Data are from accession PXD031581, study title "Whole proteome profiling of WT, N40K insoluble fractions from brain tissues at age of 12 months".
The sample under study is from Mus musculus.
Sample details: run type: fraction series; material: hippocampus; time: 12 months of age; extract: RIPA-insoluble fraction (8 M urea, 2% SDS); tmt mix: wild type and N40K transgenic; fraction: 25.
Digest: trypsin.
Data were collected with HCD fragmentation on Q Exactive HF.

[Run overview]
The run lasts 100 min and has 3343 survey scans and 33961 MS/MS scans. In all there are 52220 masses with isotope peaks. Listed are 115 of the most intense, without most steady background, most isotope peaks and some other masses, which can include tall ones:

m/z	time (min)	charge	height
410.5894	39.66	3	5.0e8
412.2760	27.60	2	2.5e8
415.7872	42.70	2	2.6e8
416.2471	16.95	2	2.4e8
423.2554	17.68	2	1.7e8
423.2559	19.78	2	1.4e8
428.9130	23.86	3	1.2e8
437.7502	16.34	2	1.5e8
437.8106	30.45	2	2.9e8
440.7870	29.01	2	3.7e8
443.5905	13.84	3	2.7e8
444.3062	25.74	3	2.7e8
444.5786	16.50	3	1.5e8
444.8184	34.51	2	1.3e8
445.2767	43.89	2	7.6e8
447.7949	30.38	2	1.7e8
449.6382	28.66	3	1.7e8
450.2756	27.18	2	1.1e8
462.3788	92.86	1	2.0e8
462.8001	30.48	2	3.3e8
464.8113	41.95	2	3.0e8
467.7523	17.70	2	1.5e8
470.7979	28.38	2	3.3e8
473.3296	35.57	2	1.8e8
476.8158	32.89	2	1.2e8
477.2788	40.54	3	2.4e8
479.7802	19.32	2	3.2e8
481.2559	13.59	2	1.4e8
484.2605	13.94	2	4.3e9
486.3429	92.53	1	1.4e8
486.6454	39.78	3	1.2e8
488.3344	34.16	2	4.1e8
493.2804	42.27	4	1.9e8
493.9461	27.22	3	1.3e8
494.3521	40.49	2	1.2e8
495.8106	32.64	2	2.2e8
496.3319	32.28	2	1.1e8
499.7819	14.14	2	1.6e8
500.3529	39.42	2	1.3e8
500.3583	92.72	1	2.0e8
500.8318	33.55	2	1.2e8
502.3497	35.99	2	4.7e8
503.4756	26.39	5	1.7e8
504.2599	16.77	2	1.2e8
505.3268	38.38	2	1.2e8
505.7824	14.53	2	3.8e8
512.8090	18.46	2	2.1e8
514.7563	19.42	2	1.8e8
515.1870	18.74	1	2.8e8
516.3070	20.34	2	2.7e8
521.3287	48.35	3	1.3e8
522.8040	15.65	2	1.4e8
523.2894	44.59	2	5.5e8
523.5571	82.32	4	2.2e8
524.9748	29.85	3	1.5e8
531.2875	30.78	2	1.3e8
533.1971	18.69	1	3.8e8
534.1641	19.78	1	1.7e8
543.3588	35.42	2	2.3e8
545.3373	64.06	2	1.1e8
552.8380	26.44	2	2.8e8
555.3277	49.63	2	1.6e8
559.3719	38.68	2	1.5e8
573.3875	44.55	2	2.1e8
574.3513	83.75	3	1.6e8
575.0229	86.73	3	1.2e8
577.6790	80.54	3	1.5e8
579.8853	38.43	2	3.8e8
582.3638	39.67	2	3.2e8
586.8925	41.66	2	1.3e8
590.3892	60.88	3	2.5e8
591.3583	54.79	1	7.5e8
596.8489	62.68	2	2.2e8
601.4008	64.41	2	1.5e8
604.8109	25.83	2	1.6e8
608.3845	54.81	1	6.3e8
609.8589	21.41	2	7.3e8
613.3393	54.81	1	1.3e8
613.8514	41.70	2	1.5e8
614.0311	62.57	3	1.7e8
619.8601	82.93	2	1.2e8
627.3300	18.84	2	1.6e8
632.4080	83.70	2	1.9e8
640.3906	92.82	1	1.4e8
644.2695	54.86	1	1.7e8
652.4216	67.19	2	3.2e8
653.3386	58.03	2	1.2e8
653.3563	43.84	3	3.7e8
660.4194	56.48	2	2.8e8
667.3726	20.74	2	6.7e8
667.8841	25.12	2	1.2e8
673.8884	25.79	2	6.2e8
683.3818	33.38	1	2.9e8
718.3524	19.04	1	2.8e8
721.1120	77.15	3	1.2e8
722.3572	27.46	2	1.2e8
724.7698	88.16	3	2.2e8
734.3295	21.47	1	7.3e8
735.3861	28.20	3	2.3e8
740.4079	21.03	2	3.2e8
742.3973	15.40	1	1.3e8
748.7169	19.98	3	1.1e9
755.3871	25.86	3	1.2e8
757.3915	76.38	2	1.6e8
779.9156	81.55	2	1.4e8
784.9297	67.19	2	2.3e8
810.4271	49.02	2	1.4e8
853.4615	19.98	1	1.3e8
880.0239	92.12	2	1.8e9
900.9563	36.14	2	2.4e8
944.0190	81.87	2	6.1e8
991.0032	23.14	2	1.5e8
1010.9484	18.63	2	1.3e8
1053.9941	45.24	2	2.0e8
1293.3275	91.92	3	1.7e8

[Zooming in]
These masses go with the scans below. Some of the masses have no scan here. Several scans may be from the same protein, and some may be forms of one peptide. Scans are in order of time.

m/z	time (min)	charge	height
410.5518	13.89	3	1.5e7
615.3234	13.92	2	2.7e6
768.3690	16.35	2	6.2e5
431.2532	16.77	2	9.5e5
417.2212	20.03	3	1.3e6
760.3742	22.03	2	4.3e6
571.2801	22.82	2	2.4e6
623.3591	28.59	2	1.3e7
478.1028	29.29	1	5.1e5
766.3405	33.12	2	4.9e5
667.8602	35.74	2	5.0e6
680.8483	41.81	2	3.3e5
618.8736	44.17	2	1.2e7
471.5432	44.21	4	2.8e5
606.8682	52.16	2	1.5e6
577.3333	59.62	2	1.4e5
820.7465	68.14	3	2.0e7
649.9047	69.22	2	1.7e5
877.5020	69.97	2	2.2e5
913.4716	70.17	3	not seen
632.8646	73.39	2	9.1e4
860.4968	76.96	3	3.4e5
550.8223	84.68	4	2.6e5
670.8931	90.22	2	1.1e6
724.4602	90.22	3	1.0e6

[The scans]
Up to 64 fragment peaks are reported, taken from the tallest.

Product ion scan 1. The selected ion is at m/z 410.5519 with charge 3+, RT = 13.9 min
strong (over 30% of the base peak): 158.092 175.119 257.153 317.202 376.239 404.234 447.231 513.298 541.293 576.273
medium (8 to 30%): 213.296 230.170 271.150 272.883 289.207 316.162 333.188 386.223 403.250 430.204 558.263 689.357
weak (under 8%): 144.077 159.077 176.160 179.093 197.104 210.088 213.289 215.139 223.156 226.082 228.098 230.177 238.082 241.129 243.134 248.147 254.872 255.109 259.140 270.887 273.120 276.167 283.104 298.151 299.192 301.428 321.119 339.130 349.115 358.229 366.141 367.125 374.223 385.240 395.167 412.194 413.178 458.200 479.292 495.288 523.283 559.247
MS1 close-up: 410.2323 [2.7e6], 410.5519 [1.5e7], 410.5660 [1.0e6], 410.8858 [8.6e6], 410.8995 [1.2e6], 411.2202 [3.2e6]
Peptide: [+229.1629]-SSHLENGTR (prob. 0.99)
Source protein: Dedicator of cytokinesis protein 4 (Dock4, P59764)
Assigned peaks: 175.12 [y1+] | 276.17 [y2+] | 333.19 [y3+] | 447.23 [y4+] | 576.27 [y5+] | 689.36 [y6+] | 317.20 [b1+] | 404.23 [b2+] | 541.29 [b3+] | 271.15 [b3++] | 158.09 [y1-NH3+] | 259.14 [y2-NH3+] | 316.16 [y3-NH3+] | 430.20 [y4-NH3+] | 558.26 [y5-H2O+] | 559.25 [y5-NH3+] | 386.22 [b2-H2O+] | 523.28 [b3-H2O+] | 289.21 [a1+] | 376.24 [a2+] | 513.30 [a3+] | 159.08 [internal-GT] | 215.14 [internal-LE-CO] | 243.13 [internal-LE] | 255.11 [internal-NGT-H2O] | 273.12 [internal-NGT] | 230.17 [cleaved tag]

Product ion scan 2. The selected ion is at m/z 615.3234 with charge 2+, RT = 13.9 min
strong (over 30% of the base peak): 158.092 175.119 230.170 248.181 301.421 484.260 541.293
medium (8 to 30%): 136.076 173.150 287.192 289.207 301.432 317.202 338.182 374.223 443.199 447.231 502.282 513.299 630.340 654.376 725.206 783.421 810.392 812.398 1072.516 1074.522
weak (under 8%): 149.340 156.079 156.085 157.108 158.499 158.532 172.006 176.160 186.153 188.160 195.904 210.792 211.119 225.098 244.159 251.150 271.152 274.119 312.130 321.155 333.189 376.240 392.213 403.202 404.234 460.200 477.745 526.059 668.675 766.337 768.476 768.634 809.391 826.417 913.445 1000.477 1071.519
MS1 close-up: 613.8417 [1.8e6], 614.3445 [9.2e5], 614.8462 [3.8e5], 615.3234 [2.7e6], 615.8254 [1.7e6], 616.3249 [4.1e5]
Same neutral mass as scan 1, in a different charge state and at about the same time. Shared peaks include that scan's b1+, b2+, b3+, y1+, y3+ and y4+.
Peptide: [+229.1629]-SSHLENGTR (prob. 0.90)
Source protein: Dedicator of cytokinesis protein 4 (Dock4, P59764)
Assigned peaks: 175.12 [y1+] | 333.19 [y3+] | 447.23 [y4+] | 826.42 [y7+] | 913.45 [y8+] | 317.20 [b1+] | 404.23 [b2+] | 541.29 [b3+] | 654.38 [b4+] | 783.42 [b5+] | 392.21 [b5++] | 477.75 [b7++] | 157.11 [y1-H2O+] | 158.09 [y1-NH3+] | 809.39 [y7-NH3+] | 289.21 [a1+] | 376.24 [a2+] | 513.30 [a3+] | 338.18 [internal-SHL] | 230.17 [cleaved tag]

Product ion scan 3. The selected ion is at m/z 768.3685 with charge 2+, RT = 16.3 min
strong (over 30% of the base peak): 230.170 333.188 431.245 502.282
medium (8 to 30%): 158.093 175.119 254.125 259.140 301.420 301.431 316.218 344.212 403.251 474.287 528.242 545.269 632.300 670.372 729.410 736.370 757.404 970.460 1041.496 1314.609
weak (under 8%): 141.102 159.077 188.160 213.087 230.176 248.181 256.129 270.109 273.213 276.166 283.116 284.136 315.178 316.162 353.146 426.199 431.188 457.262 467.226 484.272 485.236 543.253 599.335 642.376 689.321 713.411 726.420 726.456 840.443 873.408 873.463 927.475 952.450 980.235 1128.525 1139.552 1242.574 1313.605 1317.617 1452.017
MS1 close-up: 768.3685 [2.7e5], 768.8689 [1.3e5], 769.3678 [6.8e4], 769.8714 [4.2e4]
Peptide: [+229.1629]-NSAPASM[+15.9949]SPDGTR (prob. 0.99)
Source protein: Dedicator of cytokinesis protein 4 (Dock4, P59764)
Assigned peaks: 175.12 [y1+] | 276.17 [y2+] | 333.19 [y3+] | 545.27 [y5+] | 632.30 [y6+] | 344.21 [b1+] | 431.25 [b2+] | 502.28 [b3+] | 599.34 [b4+] | 670.37 [b5+] | 757.40 [b6+] | 158.09 [y1-NH3+] | 259.14 [y2-NH3+] | 315.18 [y3-H2O+] | 316.16 [y3-NH3+] | 431.19 [y4-NH3+] | 528.24 [y5-NH3+] | 873.41 [y9-CH4SO+] | 970.46 [y10-CH4SO+] | 1041.50 [y11-CH4SO+] | 1128.53 [y12-CH4SO+] | 484.27 [b3-H2O+] | 840.44 [b7-CH4SO+] | 927.48 [b8-CH4SO+] | 1139.55 [b10-CH4SO+] | 316.22 [a1+] | 403.25 [a2+] | 474.29 [a3+] | 642.38 [a5+] | 729.41 [a6+] | 736.37 [precursor-CH4SO++] | 159.08 [internal-SA] | 213.09 [internal-PD] | 256.13 [internal-SAP] | 270.11 [internal-PDG] | 230.17 [cleaved tag]

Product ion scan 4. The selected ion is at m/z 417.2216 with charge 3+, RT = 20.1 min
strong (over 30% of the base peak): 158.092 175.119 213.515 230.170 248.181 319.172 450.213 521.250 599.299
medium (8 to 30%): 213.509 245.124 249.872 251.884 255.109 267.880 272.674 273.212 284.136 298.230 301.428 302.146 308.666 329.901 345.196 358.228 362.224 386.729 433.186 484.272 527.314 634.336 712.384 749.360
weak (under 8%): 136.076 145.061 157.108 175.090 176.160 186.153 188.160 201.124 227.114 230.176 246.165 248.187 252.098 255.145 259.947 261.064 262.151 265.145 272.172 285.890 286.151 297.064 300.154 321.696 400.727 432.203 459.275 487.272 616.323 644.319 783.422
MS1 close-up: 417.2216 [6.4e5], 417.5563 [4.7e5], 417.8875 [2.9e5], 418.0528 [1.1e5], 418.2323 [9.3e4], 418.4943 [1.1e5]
Peptide: [+229.1629]-DRDLAMGSR (prob. 0.99)
Source protein: Coiled-coil domain-containing protein 9B (Ccdc9b, A3KGF9)
Assigned peaks: 175.12 [y1+] | 262.15 [y2+] | 319.17 [y3+] | 450.21 [y4+] | 521.25 [y5+] | 634.34 [y6+] | 749.36 [y7+] | 345.20 [b1+] | 616.32 [b3+] | 308.67 [b3++] | 400.73 [b5++] | 157.11 [y1-H2O+] | 158.09 [y1-NH3+] | 245.12 [y2-NH3+] | 302.15 [y3-NH3+] | 432.20 [y4-H2O+] | 433.19 [y4-NH3+] | 484.27 [b2-NH3+] | 599.30 [b3-NH3+] | 300.15 [b3-NH3++] | 712.38 [b4-NH3+] | 783.42 [b5-NH3+] | 145.06 [internal-GS] | 230.17 [cleaved tag]

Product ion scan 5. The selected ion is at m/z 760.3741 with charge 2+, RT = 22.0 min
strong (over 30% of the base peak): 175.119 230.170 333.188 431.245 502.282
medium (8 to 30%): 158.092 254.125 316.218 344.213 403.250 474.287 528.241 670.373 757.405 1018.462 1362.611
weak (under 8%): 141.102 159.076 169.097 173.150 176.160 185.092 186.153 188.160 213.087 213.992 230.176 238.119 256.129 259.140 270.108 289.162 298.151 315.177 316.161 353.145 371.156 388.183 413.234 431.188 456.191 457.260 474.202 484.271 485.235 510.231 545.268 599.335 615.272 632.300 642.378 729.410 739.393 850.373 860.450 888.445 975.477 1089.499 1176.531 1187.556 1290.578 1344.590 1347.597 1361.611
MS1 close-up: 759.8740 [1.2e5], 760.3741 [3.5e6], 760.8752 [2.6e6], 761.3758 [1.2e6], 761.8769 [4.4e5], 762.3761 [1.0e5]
Compared with scan 3, the neutral mass is about 15.99 Da lighter. Recurring here: scan 3's b3+, b4+, b5+, b6+, y1+, y3+, y5+ and y6+.
Peptide: [+229.1629]-NSAPASMSPDGTR (prob. 0.99)
Source protein: Dedicator of cytokinesis protein 4 (Dock4, P59764)
Assigned peaks: 175.12 [y1+] | 333.19 [y3+] | 545.27 [y5+] | 632.30 [y6+] | 850.37 [y8+] | 1018.46 [y10+] | 1089.50 [y11+] | 1176.53 [y12+] | 344.21 [b1+] | 431.25 [b2+] | 502.28 [b3+] | 599.34 [b4+] | 670.37 [b5+] | 757.41 [b6+] | 888.45 [b7+] | 975.48 [b8+] | 1187.56 [b10+] | 158.09 [y1-NH3+] | 259.14 [y2-NH3+] | 315.18 [y3-H2O+] | 316.16 [y3-NH3+] | 431.19 [y4-NH3+] | 528.24 [y5-NH3+] | 615.27 [y6-NH3+] | 413.23 [b2-H2O+] | 484.27 [b3-H2O+] | 739.39 [b6-H2O+] | 316.22 [a1+] | 403.25 [a2+] | 474.29 [a3+] | 642.38 [a5+] | 729.41 [a6+] | 860.45 [a7+] | 141.10 [internal-AP-CO] | 159.08 [internal-SA] | 169.10 [internal-AP] | 185.09 [internal-SP] | 213.09 [internal-PD] | 238.12 [internal-SAP-H2O] | 256.13 [internal-SAP] | 270.11 [internal-PDG] | 371.16 [internal-PDGT] | 474.20 [internal-PASMS] | 230.17 [cleaved tag]

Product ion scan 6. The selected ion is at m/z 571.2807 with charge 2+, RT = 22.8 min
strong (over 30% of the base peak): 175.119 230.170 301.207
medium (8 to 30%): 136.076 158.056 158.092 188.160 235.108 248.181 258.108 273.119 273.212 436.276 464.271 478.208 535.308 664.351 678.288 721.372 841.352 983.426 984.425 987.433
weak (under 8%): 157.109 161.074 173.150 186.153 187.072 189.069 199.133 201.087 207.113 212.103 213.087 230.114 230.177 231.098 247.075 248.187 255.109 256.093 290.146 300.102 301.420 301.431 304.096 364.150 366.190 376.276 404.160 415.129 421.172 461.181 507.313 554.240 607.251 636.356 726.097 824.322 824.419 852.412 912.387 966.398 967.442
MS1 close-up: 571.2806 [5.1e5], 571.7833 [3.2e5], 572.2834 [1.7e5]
Peptide: [+229.1629]-AYAEGMN[+0.9840]R (prob. 0.99)
Source protein: Citrate synthase, mitochondrial (Cs, Q9CZU6)
Assigned peaks: 175.12 [y1+] | 290.15 [y2+] | 478.21 [y4+] | 607.25 [y5+] | 678.29 [y6+] | 841.35 [y7+] | 301.21 [b1+] | 464.27 [b2+] | 535.31 [b3+] | 664.35 [b4+] | 721.37 [b5+] | 852.41 [b6+] | 967.44 [b7+] | 157.11 [y1-H2O+] | 158.09 [y1-NH3+] | 273.12 [y2-NH3+] | 404.16 [y3-NH3+] | 461.18 [y4-NH3+] | 231.10 [y4-NH3++] | 824.32 [y7-NH3+] | 273.21 [a1+] | 436.28 [a2+] | 507.31 [a3+] | 636.36 [a4+] | 824.42 [a6+] | 161.07 [internal-GM-CO] | 187.07 [internal-EG] | 189.07 [internal-GM] | 201.09 [internal-AE] | 207.11 [internal-YA-CO] | 235.11 [internal-YA] | 247.08 [internal-MN[+0.9840]] | 258.11 [internal-AEG] | 304.10 [internal-GMN[+0.9840]] | 364.15 [internal-YAE] | 421.17 [internal-YAEG] | 136.08 [Y immonium] | 230.17 [cleaved tag]

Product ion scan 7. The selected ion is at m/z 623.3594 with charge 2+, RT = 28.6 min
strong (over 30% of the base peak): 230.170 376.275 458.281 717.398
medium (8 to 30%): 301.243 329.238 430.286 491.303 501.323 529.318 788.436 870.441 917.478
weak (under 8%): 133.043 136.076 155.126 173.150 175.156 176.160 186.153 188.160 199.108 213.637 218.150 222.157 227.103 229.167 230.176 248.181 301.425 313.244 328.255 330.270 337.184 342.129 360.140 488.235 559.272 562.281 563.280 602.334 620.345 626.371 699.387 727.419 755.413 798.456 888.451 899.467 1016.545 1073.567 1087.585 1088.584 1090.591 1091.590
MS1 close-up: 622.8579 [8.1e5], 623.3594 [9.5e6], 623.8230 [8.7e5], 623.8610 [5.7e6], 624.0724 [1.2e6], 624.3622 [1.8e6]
Peptide: [+229.1629]-VEAPEDK[+229.1629] (prob. 0.99)
Source protein: Heat shock 70 kDa protein 4L (Hspa4l, P48722)
Assigned peaks: 376.28 [y1+] | 491.30 [y2+] | 620.35 [y3+] | 717.40 [y4+] | 788.44 [y5+] | 917.48 [y6+] | 329.24 [b1+] | 458.28 [b2+] | 529.32 [b3+] | 626.37 [b4+] | 755.41 [b5+] | 870.44 [b6+] | 602.33 [y3-H2O+] | 699.39 [y4-H2O+] | 899.47 [y6-H2O+] | 301.24 [a1+] | 430.29 [a2+] | 501.32 [a3+] | 727.42 [a5+] | 199.11 [internal-PE-CO] | 227.10 [internal-PE] | 342.13 [internal-PED] | 230.17 [cleaved tag]

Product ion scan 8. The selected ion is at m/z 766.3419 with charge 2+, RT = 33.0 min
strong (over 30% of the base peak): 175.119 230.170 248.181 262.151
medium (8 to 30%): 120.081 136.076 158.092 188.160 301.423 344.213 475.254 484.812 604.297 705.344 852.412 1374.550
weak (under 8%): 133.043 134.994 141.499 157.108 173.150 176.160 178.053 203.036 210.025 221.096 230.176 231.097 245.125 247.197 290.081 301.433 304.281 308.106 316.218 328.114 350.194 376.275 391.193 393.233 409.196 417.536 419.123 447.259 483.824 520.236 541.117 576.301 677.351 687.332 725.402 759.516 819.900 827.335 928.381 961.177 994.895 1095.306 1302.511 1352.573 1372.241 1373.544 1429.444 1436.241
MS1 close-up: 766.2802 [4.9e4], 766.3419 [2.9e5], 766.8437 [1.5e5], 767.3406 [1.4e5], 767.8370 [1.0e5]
Peptide: [+229.1629]-NMETFC[+57.0215]EESR (prob. 0.99)
Source protein: Leucine--tRNA ligase, cytoplasmic (Lars1, Q8BMJ2)
Assigned peaks: 175.12 [y1+] | 262.15 [y2+] | 391.19 [y3+] | 520.24 [y4+] | 827.34 [y6+] | 928.38 [y7+] | 344.21 [b1+] | 475.25 [b2+] | 604.30 [b3+] | 705.34 [b4+] | 852.41 [b5+] | 157.11 [y1-H2O+] | 158.09 [y1-NH3+] | 245.13 [y2-NH3+] | 687.33 [b4-H2O+] | 316.22 [a1+] | 447.26 [a2+] | 576.30 [a3+] | 677.35 [a4+] | 419.12 [internal-C[+57.0215]EE] | 120.08 [F immonium] | 133.04 [C(cam) immonium] | 230.17 [cleaved tag]

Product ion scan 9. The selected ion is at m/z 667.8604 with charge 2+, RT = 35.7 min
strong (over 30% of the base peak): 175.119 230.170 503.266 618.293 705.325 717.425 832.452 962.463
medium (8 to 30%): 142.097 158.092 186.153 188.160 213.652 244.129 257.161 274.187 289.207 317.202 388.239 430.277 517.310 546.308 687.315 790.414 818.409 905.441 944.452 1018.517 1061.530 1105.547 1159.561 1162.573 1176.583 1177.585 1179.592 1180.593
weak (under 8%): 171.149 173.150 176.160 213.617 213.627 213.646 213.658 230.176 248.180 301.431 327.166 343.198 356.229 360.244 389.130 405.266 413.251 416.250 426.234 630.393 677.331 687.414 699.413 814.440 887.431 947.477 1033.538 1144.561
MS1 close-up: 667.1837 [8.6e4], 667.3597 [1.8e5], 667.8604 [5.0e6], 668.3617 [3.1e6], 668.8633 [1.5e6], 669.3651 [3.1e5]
Peptide: [+229.1629]-SADDSLSGVVR (prob. 0.99)
Source protein: Lethal(2) giant larvae protein homolog 1 (Llgl1, Q80Y17)
Assigned peaks: 175.12 [y1+] | 274.19 [y2+] | 430.28 [y4+] | 517.31 [y5+] | 630.39 [y6+] | 717.43 [y7+] | 832.45 [y8+] | 947.48 [y9+] | 1018.52 [y10+] | 317.20 [b1+] | 388.24 [b2+] | 503.27 [b3+] | 618.29 [b4+] | 705.33 [b5+] | 818.41 [b6+] | 905.44 [b7+] | 962.46 [b8+] | 1061.53 [b9+] | 158.09 [y1-NH3+] | 257.16 [y2-NH3+] | 356.23 [y3-NH3+] | 413.25 [y4-NH3+] | 699.41 [y7-H2O+] | 814.44 [y8-H2O+] | 687.32 [b5-H2O+] | 887.43 [b7-H2O+] | 944.45 [b8-H2O+] | 289.21 [a1+] | 360.24 [a2+] | 677.33 [a5+] | 790.41 [a6+] | 1033.54 [a9+] | 244.13 [internal-SGV] | 343.20 [internal-SGVV] | 389.13 [internal-ADDS] | 230.17 [cleaved tag]

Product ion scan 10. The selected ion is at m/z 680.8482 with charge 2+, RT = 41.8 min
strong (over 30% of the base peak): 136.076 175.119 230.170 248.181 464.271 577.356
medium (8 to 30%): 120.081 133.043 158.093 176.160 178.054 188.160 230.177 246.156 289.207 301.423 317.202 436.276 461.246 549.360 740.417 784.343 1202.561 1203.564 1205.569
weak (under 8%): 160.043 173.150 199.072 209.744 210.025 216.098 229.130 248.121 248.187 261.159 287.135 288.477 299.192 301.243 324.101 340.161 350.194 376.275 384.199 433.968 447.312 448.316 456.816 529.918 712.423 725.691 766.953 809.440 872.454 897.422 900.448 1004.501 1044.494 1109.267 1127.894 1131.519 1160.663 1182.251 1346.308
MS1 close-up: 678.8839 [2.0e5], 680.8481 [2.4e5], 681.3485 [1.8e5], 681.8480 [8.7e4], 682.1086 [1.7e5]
Peptide: [+229.1629]-SFLYC[+57.0215]SQAR (prob. 0.99)
Source protein: Retinoic acid-induced protein 1 (Rai1, Q61818)
Assigned peaks: 175.12 [y1+] | 246.16 [y2+] | 461.25 [y4+] | 784.34 [y6+] | 897.42 [y7+] | 1044.49 [y8+] | 317.20 [b1+] | 464.27 [b2+] | 577.36 [b3+] | 740.42 [b4+] | 900.45 [b5+] | 158.09 [y1-NH3+] | 229.13 [y2-NH3+] | 289.21 [a1+] | 436.28 [a2+] | 549.36 [a3+] | 712.42 [a4+] | 872.45 [a5+] | 216.10 [internal-SQ] | 261.16 [internal-FL] | 287.14 [internal-SQA] | 324.10 [internal-YC[+57.0215]] | 120.08 [F immonium] | 133.04 [C(cam) immonium] | 136.08 [Y immonium] | 230.17 [cleaved tag]

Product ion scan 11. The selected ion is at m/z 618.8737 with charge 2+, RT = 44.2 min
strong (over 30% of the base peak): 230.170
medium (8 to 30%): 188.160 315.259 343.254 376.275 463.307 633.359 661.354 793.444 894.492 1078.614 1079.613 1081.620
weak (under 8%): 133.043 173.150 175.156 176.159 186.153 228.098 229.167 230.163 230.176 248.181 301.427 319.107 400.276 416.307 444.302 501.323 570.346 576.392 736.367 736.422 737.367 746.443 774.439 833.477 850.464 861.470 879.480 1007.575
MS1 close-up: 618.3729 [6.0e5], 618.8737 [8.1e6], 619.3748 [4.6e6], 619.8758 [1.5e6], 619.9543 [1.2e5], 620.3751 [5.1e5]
Peptide: [+229.1629]-ITGC[+57.0215]LSK[+229.1629] (prob. 0.99)
Source protein: Dedicator of cytokinesis protein 4 (Dock4, P59764)
Assigned peaks: 376.28 [y1+] | 463.31 [y2+] | 576.39 [y3+] | 736.42 [y4+] | 793.44 [y5+] | 894.49 [y6+] | 343.25 [b1+] | 444.30 [b2+] | 501.32 [b3+] | 661.35 [b4+] | 774.44 [b5+] | 861.47 [b6+] | 315.26 [a1+] | 416.31 [a2+] | 633.36 [a4+] | 746.44 [a5+] | 833.48 [a6+] | 319.11 [internal-TGC[+57.0215]] | 133.04 [C(cam) immonium] | 230.17 [cleaved tag]

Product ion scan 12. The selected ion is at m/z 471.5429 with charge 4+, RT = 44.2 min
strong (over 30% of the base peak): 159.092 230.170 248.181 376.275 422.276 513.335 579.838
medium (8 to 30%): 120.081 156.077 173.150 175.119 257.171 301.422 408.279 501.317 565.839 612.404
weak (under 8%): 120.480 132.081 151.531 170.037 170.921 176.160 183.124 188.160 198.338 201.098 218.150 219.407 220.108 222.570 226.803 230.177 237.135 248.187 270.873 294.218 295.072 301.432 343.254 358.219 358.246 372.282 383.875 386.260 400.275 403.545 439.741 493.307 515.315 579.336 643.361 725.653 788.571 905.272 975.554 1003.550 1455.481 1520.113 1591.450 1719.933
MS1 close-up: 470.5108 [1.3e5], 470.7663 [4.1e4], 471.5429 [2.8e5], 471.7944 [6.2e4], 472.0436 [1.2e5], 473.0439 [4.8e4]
Peptide: [+229.1629]-K[+229.1629]QQWEIVHK[+229.1629] (prob. 0.99)
Source protein: Radial spoke head protein 3 homolog A (Rsph3a, Q3UFY4) (or a close relative)
Assigned peaks: 376.28 [y1+] | 513.34 [y2+] | 257.17 [y2++] | 612.40 [y3+] | 294.22 [b1++] | 358.25 [b2++] | 422.28 [b3++] | 515.32 [b4++] | 579.84 [b5++] | 237.14 [internal-VH] | 159.09 [W immonium] | 230.17 [cleaved tag]

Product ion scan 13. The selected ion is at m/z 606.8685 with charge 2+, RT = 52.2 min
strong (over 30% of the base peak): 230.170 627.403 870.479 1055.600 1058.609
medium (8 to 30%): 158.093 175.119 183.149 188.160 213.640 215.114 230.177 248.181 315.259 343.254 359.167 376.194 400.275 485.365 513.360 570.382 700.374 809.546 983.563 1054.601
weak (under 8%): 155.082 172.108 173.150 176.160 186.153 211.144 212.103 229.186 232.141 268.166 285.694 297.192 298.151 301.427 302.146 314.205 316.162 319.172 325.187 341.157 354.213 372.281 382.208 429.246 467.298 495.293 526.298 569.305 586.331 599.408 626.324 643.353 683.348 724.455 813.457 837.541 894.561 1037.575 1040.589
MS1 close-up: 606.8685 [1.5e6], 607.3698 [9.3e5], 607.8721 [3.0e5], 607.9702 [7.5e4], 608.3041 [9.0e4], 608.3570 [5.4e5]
Peptide: [+229.1629]-LGLGGPIGSGR (prob. 0.99)
Source protein: Epimerase family protein SDR39U1 (Sdr39u1, Q5M8N4)
Assigned peaks: 175.12 [y1+] | 232.14 [y2+] | 319.17 [y3+] | 376.19 [y4+] | 586.33 [y6+] | 643.35 [y7+] | 700.37 [y8+] | 813.46 [y9+] | 870.48 [y10+] | 343.25 [b1+] | 400.28 [b2+] | 513.36 [b3+] | 570.38 [b4+] | 627.40 [b5+] | 724.46 [b6+] | 837.54 [b7+] | 894.56 [b8+] | 158.09 [y1-NH3+] | 215.11 [y2-NH3+] | 302.15 [y3-NH3+] | 359.17 [y4-NH3+] | 569.31 [y6-NH3+] | 626.32 [y7-NH3+] | 683.35 [y8-NH3+] | 315.26 [a1+] | 372.28 [a2+] | 485.37 [a3+] | 599.41 [a5+] | 809.55 [a7+] | 155.08 [internal-GP] | 183.15 [internal-PI-CO] | 211.14 [internal-PI] | 212.10 [internal-GGP] | 268.17 [internal-GPI] | 325.19 [internal-LGGP] | 230.17 [cleaved tag]

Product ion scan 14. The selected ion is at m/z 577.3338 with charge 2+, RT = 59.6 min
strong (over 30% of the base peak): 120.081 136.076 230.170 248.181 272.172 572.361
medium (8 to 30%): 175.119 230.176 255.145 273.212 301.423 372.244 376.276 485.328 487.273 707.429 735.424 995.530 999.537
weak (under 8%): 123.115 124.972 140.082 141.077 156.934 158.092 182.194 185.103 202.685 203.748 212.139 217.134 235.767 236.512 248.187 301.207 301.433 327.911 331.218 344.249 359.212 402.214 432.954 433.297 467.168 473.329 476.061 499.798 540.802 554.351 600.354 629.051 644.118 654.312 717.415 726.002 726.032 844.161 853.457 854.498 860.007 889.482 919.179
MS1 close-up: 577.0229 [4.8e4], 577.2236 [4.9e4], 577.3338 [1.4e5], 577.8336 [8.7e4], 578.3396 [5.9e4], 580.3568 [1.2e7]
Peptide: [+229.1629]-AALSYFPR (prob. 0.99)
Source protein: Olfactomedin-like protein 3 (Olfml3, Q8BK62)
Assigned peaks: 175.12 [y1+] | 272.17 [y2+] | 853.46 [y7+] | 301.21 [b1+] | 372.24 [b2+] | 485.33 [b3+] | 572.36 [b4+] | 735.42 [b5+] | 158.09 [y1-NH3+] | 255.15 [y2-NH3+] | 402.21 [y3-NH3+] | 554.35 [b4-H2O+] | 717.42 [b5-H2O+] | 273.21 [a1+] | 344.25 [a2+] | 707.43 [a5+] | 120.08 [F immonium] | 136.08 [Y immonium] | 230.17 [cleaved tag]

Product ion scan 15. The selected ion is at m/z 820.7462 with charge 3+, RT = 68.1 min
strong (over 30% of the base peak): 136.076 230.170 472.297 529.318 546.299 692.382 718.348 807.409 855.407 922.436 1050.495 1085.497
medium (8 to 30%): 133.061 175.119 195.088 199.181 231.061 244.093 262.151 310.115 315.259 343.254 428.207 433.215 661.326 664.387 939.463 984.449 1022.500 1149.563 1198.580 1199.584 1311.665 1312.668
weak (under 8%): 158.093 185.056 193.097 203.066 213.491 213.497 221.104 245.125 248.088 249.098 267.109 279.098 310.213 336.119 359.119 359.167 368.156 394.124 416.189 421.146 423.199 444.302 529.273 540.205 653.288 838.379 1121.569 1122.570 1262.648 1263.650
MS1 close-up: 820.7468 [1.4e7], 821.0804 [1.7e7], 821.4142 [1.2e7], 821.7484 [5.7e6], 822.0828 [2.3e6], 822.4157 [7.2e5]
Peptide: [+229.1629]-IEGYDDQVLITEHGDLGNSR (prob. 0.99)
Source protein: F-actin-capping protein subunit alpha-1 (Capza1, P47753)
Assigned peaks: 175.12 [y1+] | 262.15 [y2+] | 433.22 [y4+] | 546.30 [y5+] | 661.33 [y6+] | 718.35 [y7+] | 855.41 [y8+] | 428.21 [y8++] | 984.45 [y9+] | 1085.50 [y10+] | 1198.58 [y11+] | 1311.67 [y12+] | 343.25 [b1+] | 472.30 [b2+] | 529.32 [b3+] | 692.38 [b4+] | 807.41 [b5+] | 922.44 [b6+] | 1050.50 [b7+] | 1149.56 [b8+] | 1262.65 [b9+] | 158.09 [y1-NH3+] | 245.13 [y2-NH3+] | 359.17 [y3-NH3+] | 416.19 [y4-NH3+] | 529.27 [y5-NH3+] | 838.38 [y8-NH3+] | 315.26 [a1+] | 444.30 [a2+] | 664.39 [a4+] | 1022.50 [a7+] | 1121.57 [a8+] | 195.09 [internal-HG] | 203.07 [internal-DD-CO] | 231.06 [internal-DD] | 244.09 [internal-DQ] | 249.10 [internal-EH-H2O] | 267.11 [internal-EH] | 279.10 [internal-YD] | 310.12 [internal-HGD] | 336.12 [internal-GYD] | 359.12 [internal-DDQ] | 368.16 [internal-TEH] | 394.12 [internal-YDD] | 423.20 [internal-HGDL] | 136.08 [Y immonium] | 230.17 [cleaved tag] | 1122.57 [a8+ M+1] | 1199.58 [y11+ M+1] | 1263.65 [b9+ M+1] | 1312.67 [y12+ M+1]

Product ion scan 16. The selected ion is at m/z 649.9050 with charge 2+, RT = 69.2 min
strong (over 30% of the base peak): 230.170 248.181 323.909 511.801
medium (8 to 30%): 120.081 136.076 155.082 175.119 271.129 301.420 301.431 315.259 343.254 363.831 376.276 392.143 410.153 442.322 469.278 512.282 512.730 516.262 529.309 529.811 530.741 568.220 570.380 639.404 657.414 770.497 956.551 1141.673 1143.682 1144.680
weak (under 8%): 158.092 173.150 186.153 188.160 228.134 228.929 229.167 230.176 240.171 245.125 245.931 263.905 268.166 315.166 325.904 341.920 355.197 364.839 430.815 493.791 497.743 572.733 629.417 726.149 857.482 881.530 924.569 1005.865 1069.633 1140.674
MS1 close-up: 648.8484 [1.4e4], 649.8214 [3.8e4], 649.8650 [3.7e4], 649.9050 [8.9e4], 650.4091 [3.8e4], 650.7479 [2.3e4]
Peptide: [+229.1629]-LVQSLPGISR (prob. 0.99)
Source protein: Dedicator of cytokinesis protein 4 (Dock4, P59764)
Assigned peaks: 175.12 [y1+] | 529.31 [y5+] | 857.48 [y8+] | 956.55 [y9+] | 343.25 [b1+] | 442.32 [b2+] | 570.38 [b3+] | 657.41 [b4+] | 770.50 [b5+] | 924.57 [b7+] | 158.09 [y1-NH3+] | 245.13 [y2-NH3+] | 512.28 [y5-NH3+] | 639.40 [b4-H2O+] | 315.26 [a1+] | 629.42 [a4+] | 268.17 [internal-LPG] | 315.17 [internal-VQS] | 355.20 [internal-SLPG] | 230.17 [cleaved tag]

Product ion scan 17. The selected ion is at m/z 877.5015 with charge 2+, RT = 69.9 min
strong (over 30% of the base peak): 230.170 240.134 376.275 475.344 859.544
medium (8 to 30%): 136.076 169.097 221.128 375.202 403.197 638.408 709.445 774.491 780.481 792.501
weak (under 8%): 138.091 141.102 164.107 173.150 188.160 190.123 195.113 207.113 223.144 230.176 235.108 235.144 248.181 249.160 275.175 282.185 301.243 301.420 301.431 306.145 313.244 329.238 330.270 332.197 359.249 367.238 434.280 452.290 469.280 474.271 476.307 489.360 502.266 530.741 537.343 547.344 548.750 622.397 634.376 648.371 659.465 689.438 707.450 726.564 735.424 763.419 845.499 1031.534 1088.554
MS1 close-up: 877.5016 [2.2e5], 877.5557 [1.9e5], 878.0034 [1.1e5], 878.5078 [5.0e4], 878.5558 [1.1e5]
Peptide: [+229.1629]-VFASEM[+15.9949]NAGIIK[+229.1629] (prob. 0.99)
Source protein: Leucine--tRNA ligase, cytoplasmic (Lars1, Q8BMJ2)
Assigned peaks: 376.28 [y1+] | 489.36 [y2+] | 659.47 [y4+] | 329.24 [b1+] | 476.31 [b2+] | 547.34 [b3+] | 634.38 [b4+] | 763.42 [b5+] | 359.25 [y1-NH3+] | 1031.53 [b8-CH4SO+] | 1088.55 [b9-CH4SO+] | 301.24 [a1+] | 735.42 [a5+] | 845.50 [precursor-CH4SO++] | 230.17 [cleaved tag]

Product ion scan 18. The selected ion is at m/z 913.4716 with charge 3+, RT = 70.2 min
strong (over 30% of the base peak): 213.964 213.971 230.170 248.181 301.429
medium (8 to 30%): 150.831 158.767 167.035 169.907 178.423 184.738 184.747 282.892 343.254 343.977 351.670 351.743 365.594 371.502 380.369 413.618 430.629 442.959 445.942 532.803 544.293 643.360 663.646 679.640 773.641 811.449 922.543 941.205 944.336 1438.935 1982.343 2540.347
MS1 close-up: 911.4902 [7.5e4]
Peptide: no peptide assigned

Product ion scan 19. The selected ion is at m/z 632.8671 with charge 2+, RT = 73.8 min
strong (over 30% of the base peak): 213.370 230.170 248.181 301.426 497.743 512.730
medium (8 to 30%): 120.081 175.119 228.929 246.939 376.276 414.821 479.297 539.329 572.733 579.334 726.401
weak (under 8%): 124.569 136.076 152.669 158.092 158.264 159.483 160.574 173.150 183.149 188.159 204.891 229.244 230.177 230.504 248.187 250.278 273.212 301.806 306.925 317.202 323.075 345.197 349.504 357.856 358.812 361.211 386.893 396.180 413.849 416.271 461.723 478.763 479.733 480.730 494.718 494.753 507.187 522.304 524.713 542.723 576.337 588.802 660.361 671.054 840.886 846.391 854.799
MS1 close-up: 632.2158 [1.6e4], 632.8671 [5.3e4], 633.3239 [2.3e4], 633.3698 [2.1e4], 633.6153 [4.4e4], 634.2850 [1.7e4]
Peptide: [+229.1629]-SVYFPPIGR (prob. 0.95)
Source protein: WD repeat-containing protein 90 (Wdr90, Q6ZPG2)
Assigned peaks: 175.12 [y1+] | 539.33 [y5+] | 317.20 [b1+] | 416.27 [b2+] | 579.33 [b3+] | 726.40 [b4+] | 158.09 [y1-NH3+] | 522.30 [y5-NH3+] | 120.08 [F immonium] | 136.08 [Y immonium] | 230.17 [cleaved tag]

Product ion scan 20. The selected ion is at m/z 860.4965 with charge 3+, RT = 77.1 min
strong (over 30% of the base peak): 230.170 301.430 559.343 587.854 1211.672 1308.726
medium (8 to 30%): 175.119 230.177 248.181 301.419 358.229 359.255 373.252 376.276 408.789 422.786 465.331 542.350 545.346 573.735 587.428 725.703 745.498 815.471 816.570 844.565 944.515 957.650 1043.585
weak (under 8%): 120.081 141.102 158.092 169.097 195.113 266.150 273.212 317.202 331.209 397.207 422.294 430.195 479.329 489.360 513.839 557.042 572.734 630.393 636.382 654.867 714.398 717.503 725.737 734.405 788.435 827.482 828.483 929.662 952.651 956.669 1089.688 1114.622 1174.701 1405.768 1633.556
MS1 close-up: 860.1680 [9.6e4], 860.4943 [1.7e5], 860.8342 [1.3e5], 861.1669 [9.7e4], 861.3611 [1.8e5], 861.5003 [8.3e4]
Peptide: [+229.1629]-K[+229.1629]GTVLC[+57.0215]GPPPAVENASLVGVR (prob. 0.99)
Source protein: Neurocan core protein (Ncan, P55066)
Assigned peaks: 175.12 [y1+] | 331.21 [y3+] | 630.39 [y6+] | 815.47 [y8+] | 944.52 [y9+] | 1043.59 [y10+] | 1114.62 [y11+] | 1211.67 [y12+] | 1308.73 [y13+] | 654.87 [y13++] | 1405.77 [y14+] | 587.43 [b1+] | 745.50 [b3+] | 373.25 [b3++] | 844.57 [b4+] | 422.79 [b4++] | 957.65 [b5+] | 479.33 [b5++] | 559.34 [b6++] | 1174.70 [b7+] | 587.85 [b7++] | 636.38 [b8++] | 158.09 [y1-NH3+] | 717.50 [a3+] | 816.57 [a4+] | 141.10 [internal-PA-CO] | 169.10 [internal-PA] | 195.11 [internal-PP] | 266.15 [internal-PPA] | 397.21 [internal-PAVE] | 230.17 [cleaved tag]

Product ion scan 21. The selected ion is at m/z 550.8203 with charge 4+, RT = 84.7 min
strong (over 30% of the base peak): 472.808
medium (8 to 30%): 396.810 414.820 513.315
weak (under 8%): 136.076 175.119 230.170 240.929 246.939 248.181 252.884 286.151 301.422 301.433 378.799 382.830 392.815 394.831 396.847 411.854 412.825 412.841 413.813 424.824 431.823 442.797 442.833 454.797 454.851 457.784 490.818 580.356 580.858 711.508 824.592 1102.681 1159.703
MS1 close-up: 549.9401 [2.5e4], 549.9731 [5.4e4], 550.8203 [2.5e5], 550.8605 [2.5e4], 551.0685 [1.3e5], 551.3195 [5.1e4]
Peptide: [+229.1629]-RVLLIYDGIHYDPLQR (prob. 0.90)
Source protein: Ubiquitin thioesterase OTU1 (Yod1, Q8CB27)
Assigned peaks: 175.12 [y1+] | 513.32 [y4+] | 711.51 [b4+] | 824.59 [b5+] | 1102.68 [b7+] | 1159.70 [b8+] | 580.36 [b8++] | 286.15 [y2-NH3+] | 136.08 [Y immonium] | 230.17 [cleaved tag] | 580.86 [b8++ M+1]

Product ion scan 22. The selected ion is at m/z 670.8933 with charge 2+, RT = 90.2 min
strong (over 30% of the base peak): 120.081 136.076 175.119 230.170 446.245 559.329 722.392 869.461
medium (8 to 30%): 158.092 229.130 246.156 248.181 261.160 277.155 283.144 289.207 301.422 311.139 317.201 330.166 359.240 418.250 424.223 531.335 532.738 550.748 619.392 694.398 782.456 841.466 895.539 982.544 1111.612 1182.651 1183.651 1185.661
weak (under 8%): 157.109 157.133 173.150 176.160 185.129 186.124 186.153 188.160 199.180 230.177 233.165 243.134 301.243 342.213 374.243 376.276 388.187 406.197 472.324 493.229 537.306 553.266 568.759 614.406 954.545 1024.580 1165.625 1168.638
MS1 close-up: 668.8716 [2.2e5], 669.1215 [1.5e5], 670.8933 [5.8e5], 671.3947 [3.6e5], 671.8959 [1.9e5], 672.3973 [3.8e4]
Peptide: [+229.1629]-SELYFLIAR (prob. 0.99)
Source protein: Bromodomain and WD repeat-containing protein 1 (Brwd1, Q921C3) (or a close relative)
Assigned peaks: 175.12 [y1+] | 246.16 [y2+] | 359.24 [y3+] | 472.32 [y4+] | 619.39 [y5+] | 782.46 [y6+] | 895.54 [y7+] | 1024.58 [y8+] | 317.20 [b1+] | 446.25 [b2+] | 559.33 [b3+] | 722.39 [b4+] | 869.46 [b5+] | 982.54 [b6+] | 157.11 [y1-H2O+] | 158.09 [y1-NH3+] | 229.13 [y2-NH3+] | 342.21 [y3-NH3+] | 289.21 [a1+] | 418.25 [a2+] | 531.34 [a3+] | 694.40 [a4+] | 841.47 [a5+] | 954.55 [a6+] | 157.13 [internal-IA-CO] | 185.13 [internal-IA] | 233.17 [internal-FL-CO] | 243.13 [internal-EL] | 261.16 [internal-FL] | 277.16 [internal-LY] | 283.14 [internal-YF-CO] | 311.14 [internal-YF] | 374.24 [internal-FLI] | 388.19 [internal-ELY-H2O] | 406.20 [internal-ELY] | 424.22 [internal-LYF] | 537.31 [internal-LYFL] | 553.27 [internal-ELYF] | 120.08 [F immonium] | 136.08 [Y immonium] | 230.17 [cleaved tag]

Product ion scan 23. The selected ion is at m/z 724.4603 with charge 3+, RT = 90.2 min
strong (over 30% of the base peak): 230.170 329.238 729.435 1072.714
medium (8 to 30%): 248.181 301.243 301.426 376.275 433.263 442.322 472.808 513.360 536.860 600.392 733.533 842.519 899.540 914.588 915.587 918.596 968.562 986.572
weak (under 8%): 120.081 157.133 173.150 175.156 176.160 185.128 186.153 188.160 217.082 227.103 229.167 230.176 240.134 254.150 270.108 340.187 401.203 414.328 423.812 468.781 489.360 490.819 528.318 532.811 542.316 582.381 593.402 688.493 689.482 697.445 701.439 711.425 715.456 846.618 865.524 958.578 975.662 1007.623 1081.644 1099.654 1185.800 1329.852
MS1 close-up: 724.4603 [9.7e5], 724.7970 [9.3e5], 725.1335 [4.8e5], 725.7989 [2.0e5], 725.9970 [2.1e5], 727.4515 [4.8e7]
Peptide: [+229.1629]-VIASELGSLPELK[+229.1629]K[+229.1629] (prob. 0.99)
Source protein: Leucine--tRNA ligase, cytoplasmic (Lars1, Q8BMJ2)
Assigned peaks: 376.28 [y1+] | 733.53 [y2+] | 846.62 [y3+] | 423.81 [y3++] | 975.66 [y4+] | 1072.71 [y5+] | 536.86 [y5++] | 1185.80 [y6+] | 593.40 [y6++] | 1329.85 [y8+] | 865.52 [y12++] | 329.24 [b1+] | 442.32 [b2+] | 513.36 [b3+] | 600.39 [b4+] | 729.44 [b5+] | 842.52 [b6+] | 899.54 [b7+] | 986.57 [b8+] | 1099.65 [b9+] | 582.38 [b4-H2O+] | 711.43 [b5-H2O+] | 968.56 [b8-H2O+] | 1081.64 [b9-H2O+] | 301.24 [a1+] | 414.33 [a2+] | 701.44 [a5+] | 958.58 [a8+] | 157.13 [internal-IA-CO] | 185.13 [internal-IA] | 217.08 [internal-SE] | 227.10 [internal-PE] | 340.19 [internal-LPE] | 401.20 [internal-IASE] | 697.45 [internal-PELK[+229.1629]] | 230.17 [cleaved tag]

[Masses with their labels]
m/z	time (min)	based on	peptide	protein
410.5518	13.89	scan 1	[+229.1629]-SSHLENGTR	Dock4
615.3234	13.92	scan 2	[+229.1629]-SSHLENGTR	Dock4
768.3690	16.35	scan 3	[+229.1629]-NSAPASM[+15.9949]SPDGTR	Dock4
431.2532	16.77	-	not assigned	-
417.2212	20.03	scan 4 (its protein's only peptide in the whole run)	[+229.1629]-DRDLAMGSR	Ccdc9b (rests on one peptide)
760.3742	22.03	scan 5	[+229.1629]-NSAPASMSPDGTR	Dock4
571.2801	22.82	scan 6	[+229.1629]-AYAEGMN[+0.9840]R	Cs
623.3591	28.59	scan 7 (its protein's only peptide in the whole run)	[+229.1629]-VEAPEDK[+229.1629]	Hspa4l (rests on one peptide)
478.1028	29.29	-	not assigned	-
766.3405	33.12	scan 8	[+229.1629]-NMETFC[+57.0215]EESR	Lars1
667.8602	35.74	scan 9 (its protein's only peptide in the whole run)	[+229.1629]-SADDSLSGVVR	Llgl1 (rests on one peptide)
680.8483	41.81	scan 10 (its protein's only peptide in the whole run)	[+229.1629]-SFLYC[+57.0215]SQAR	Rai1 (rests on one peptide)
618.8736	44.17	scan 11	[+229.1629]-ITGC[+57.0215]LSK[+229.1629]	Dock4
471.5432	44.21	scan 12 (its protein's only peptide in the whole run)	[+229.1629]-K[+229.1629]QQWEIVHK[+229.1629]	Rsph3a (or a close relative) (rests on one peptide)
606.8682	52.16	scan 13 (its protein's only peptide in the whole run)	[+229.1629]-LGLGGPIGSGR	Sdr39u1 (rests on one peptide)
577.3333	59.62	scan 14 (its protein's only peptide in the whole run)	[+229.1629]-AALSYFPR	Olfml3 (rests on one peptide)
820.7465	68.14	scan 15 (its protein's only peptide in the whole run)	[+229.1629]-IEGYDDQVLITEHGDLGNSR	Capza1 (rests on one peptide)
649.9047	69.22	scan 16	[+229.1629]-LVQSLPGISR	Dock4
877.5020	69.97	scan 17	[+229.1629]-VFASEM[+15.9949]NAGIIK[+229.1629]	Lars1
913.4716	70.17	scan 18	not assigned	-
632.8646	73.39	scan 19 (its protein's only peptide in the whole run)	[+229.1629]-SVYFPPIGR	Wdr90 (rests on one peptide)
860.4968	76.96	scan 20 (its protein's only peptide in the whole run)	[+229.1629]-K[+229.1629]GTVLC[+57.0215]GPPPAVENASLVGVR	Ncan (rests on one peptide)
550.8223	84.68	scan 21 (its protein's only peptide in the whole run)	[+229.1629]-RVLLIYDGIHYDPLQR	Yod1 (rests on one peptide)
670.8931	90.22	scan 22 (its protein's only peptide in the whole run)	[+229.1629]-SELYFLIAR	Brwd1 (or a close relative) (rests on one peptide)
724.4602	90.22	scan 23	[+229.1629]-VIASELGSLPELK[+229.1629]K[+229.1629]	Lars1

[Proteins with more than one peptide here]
- Scans 1, 2, 3, 5, 11 and 16: 4 peptides of Dedicator of cytokinesis protein 4 (Dock4, P59764). These scans cover residues 597-603, 1454-1463, 1622-1634 and 1952-1960 of its 1978 residues.
- Scans 8, 17 and 23: 3 peptides of Leucine--tRNA ligase, cytoplasmic (Lars1, Q8BMJ2). These scans cover residues 551-560, 798-809 and 973-986 of its 1178 residues.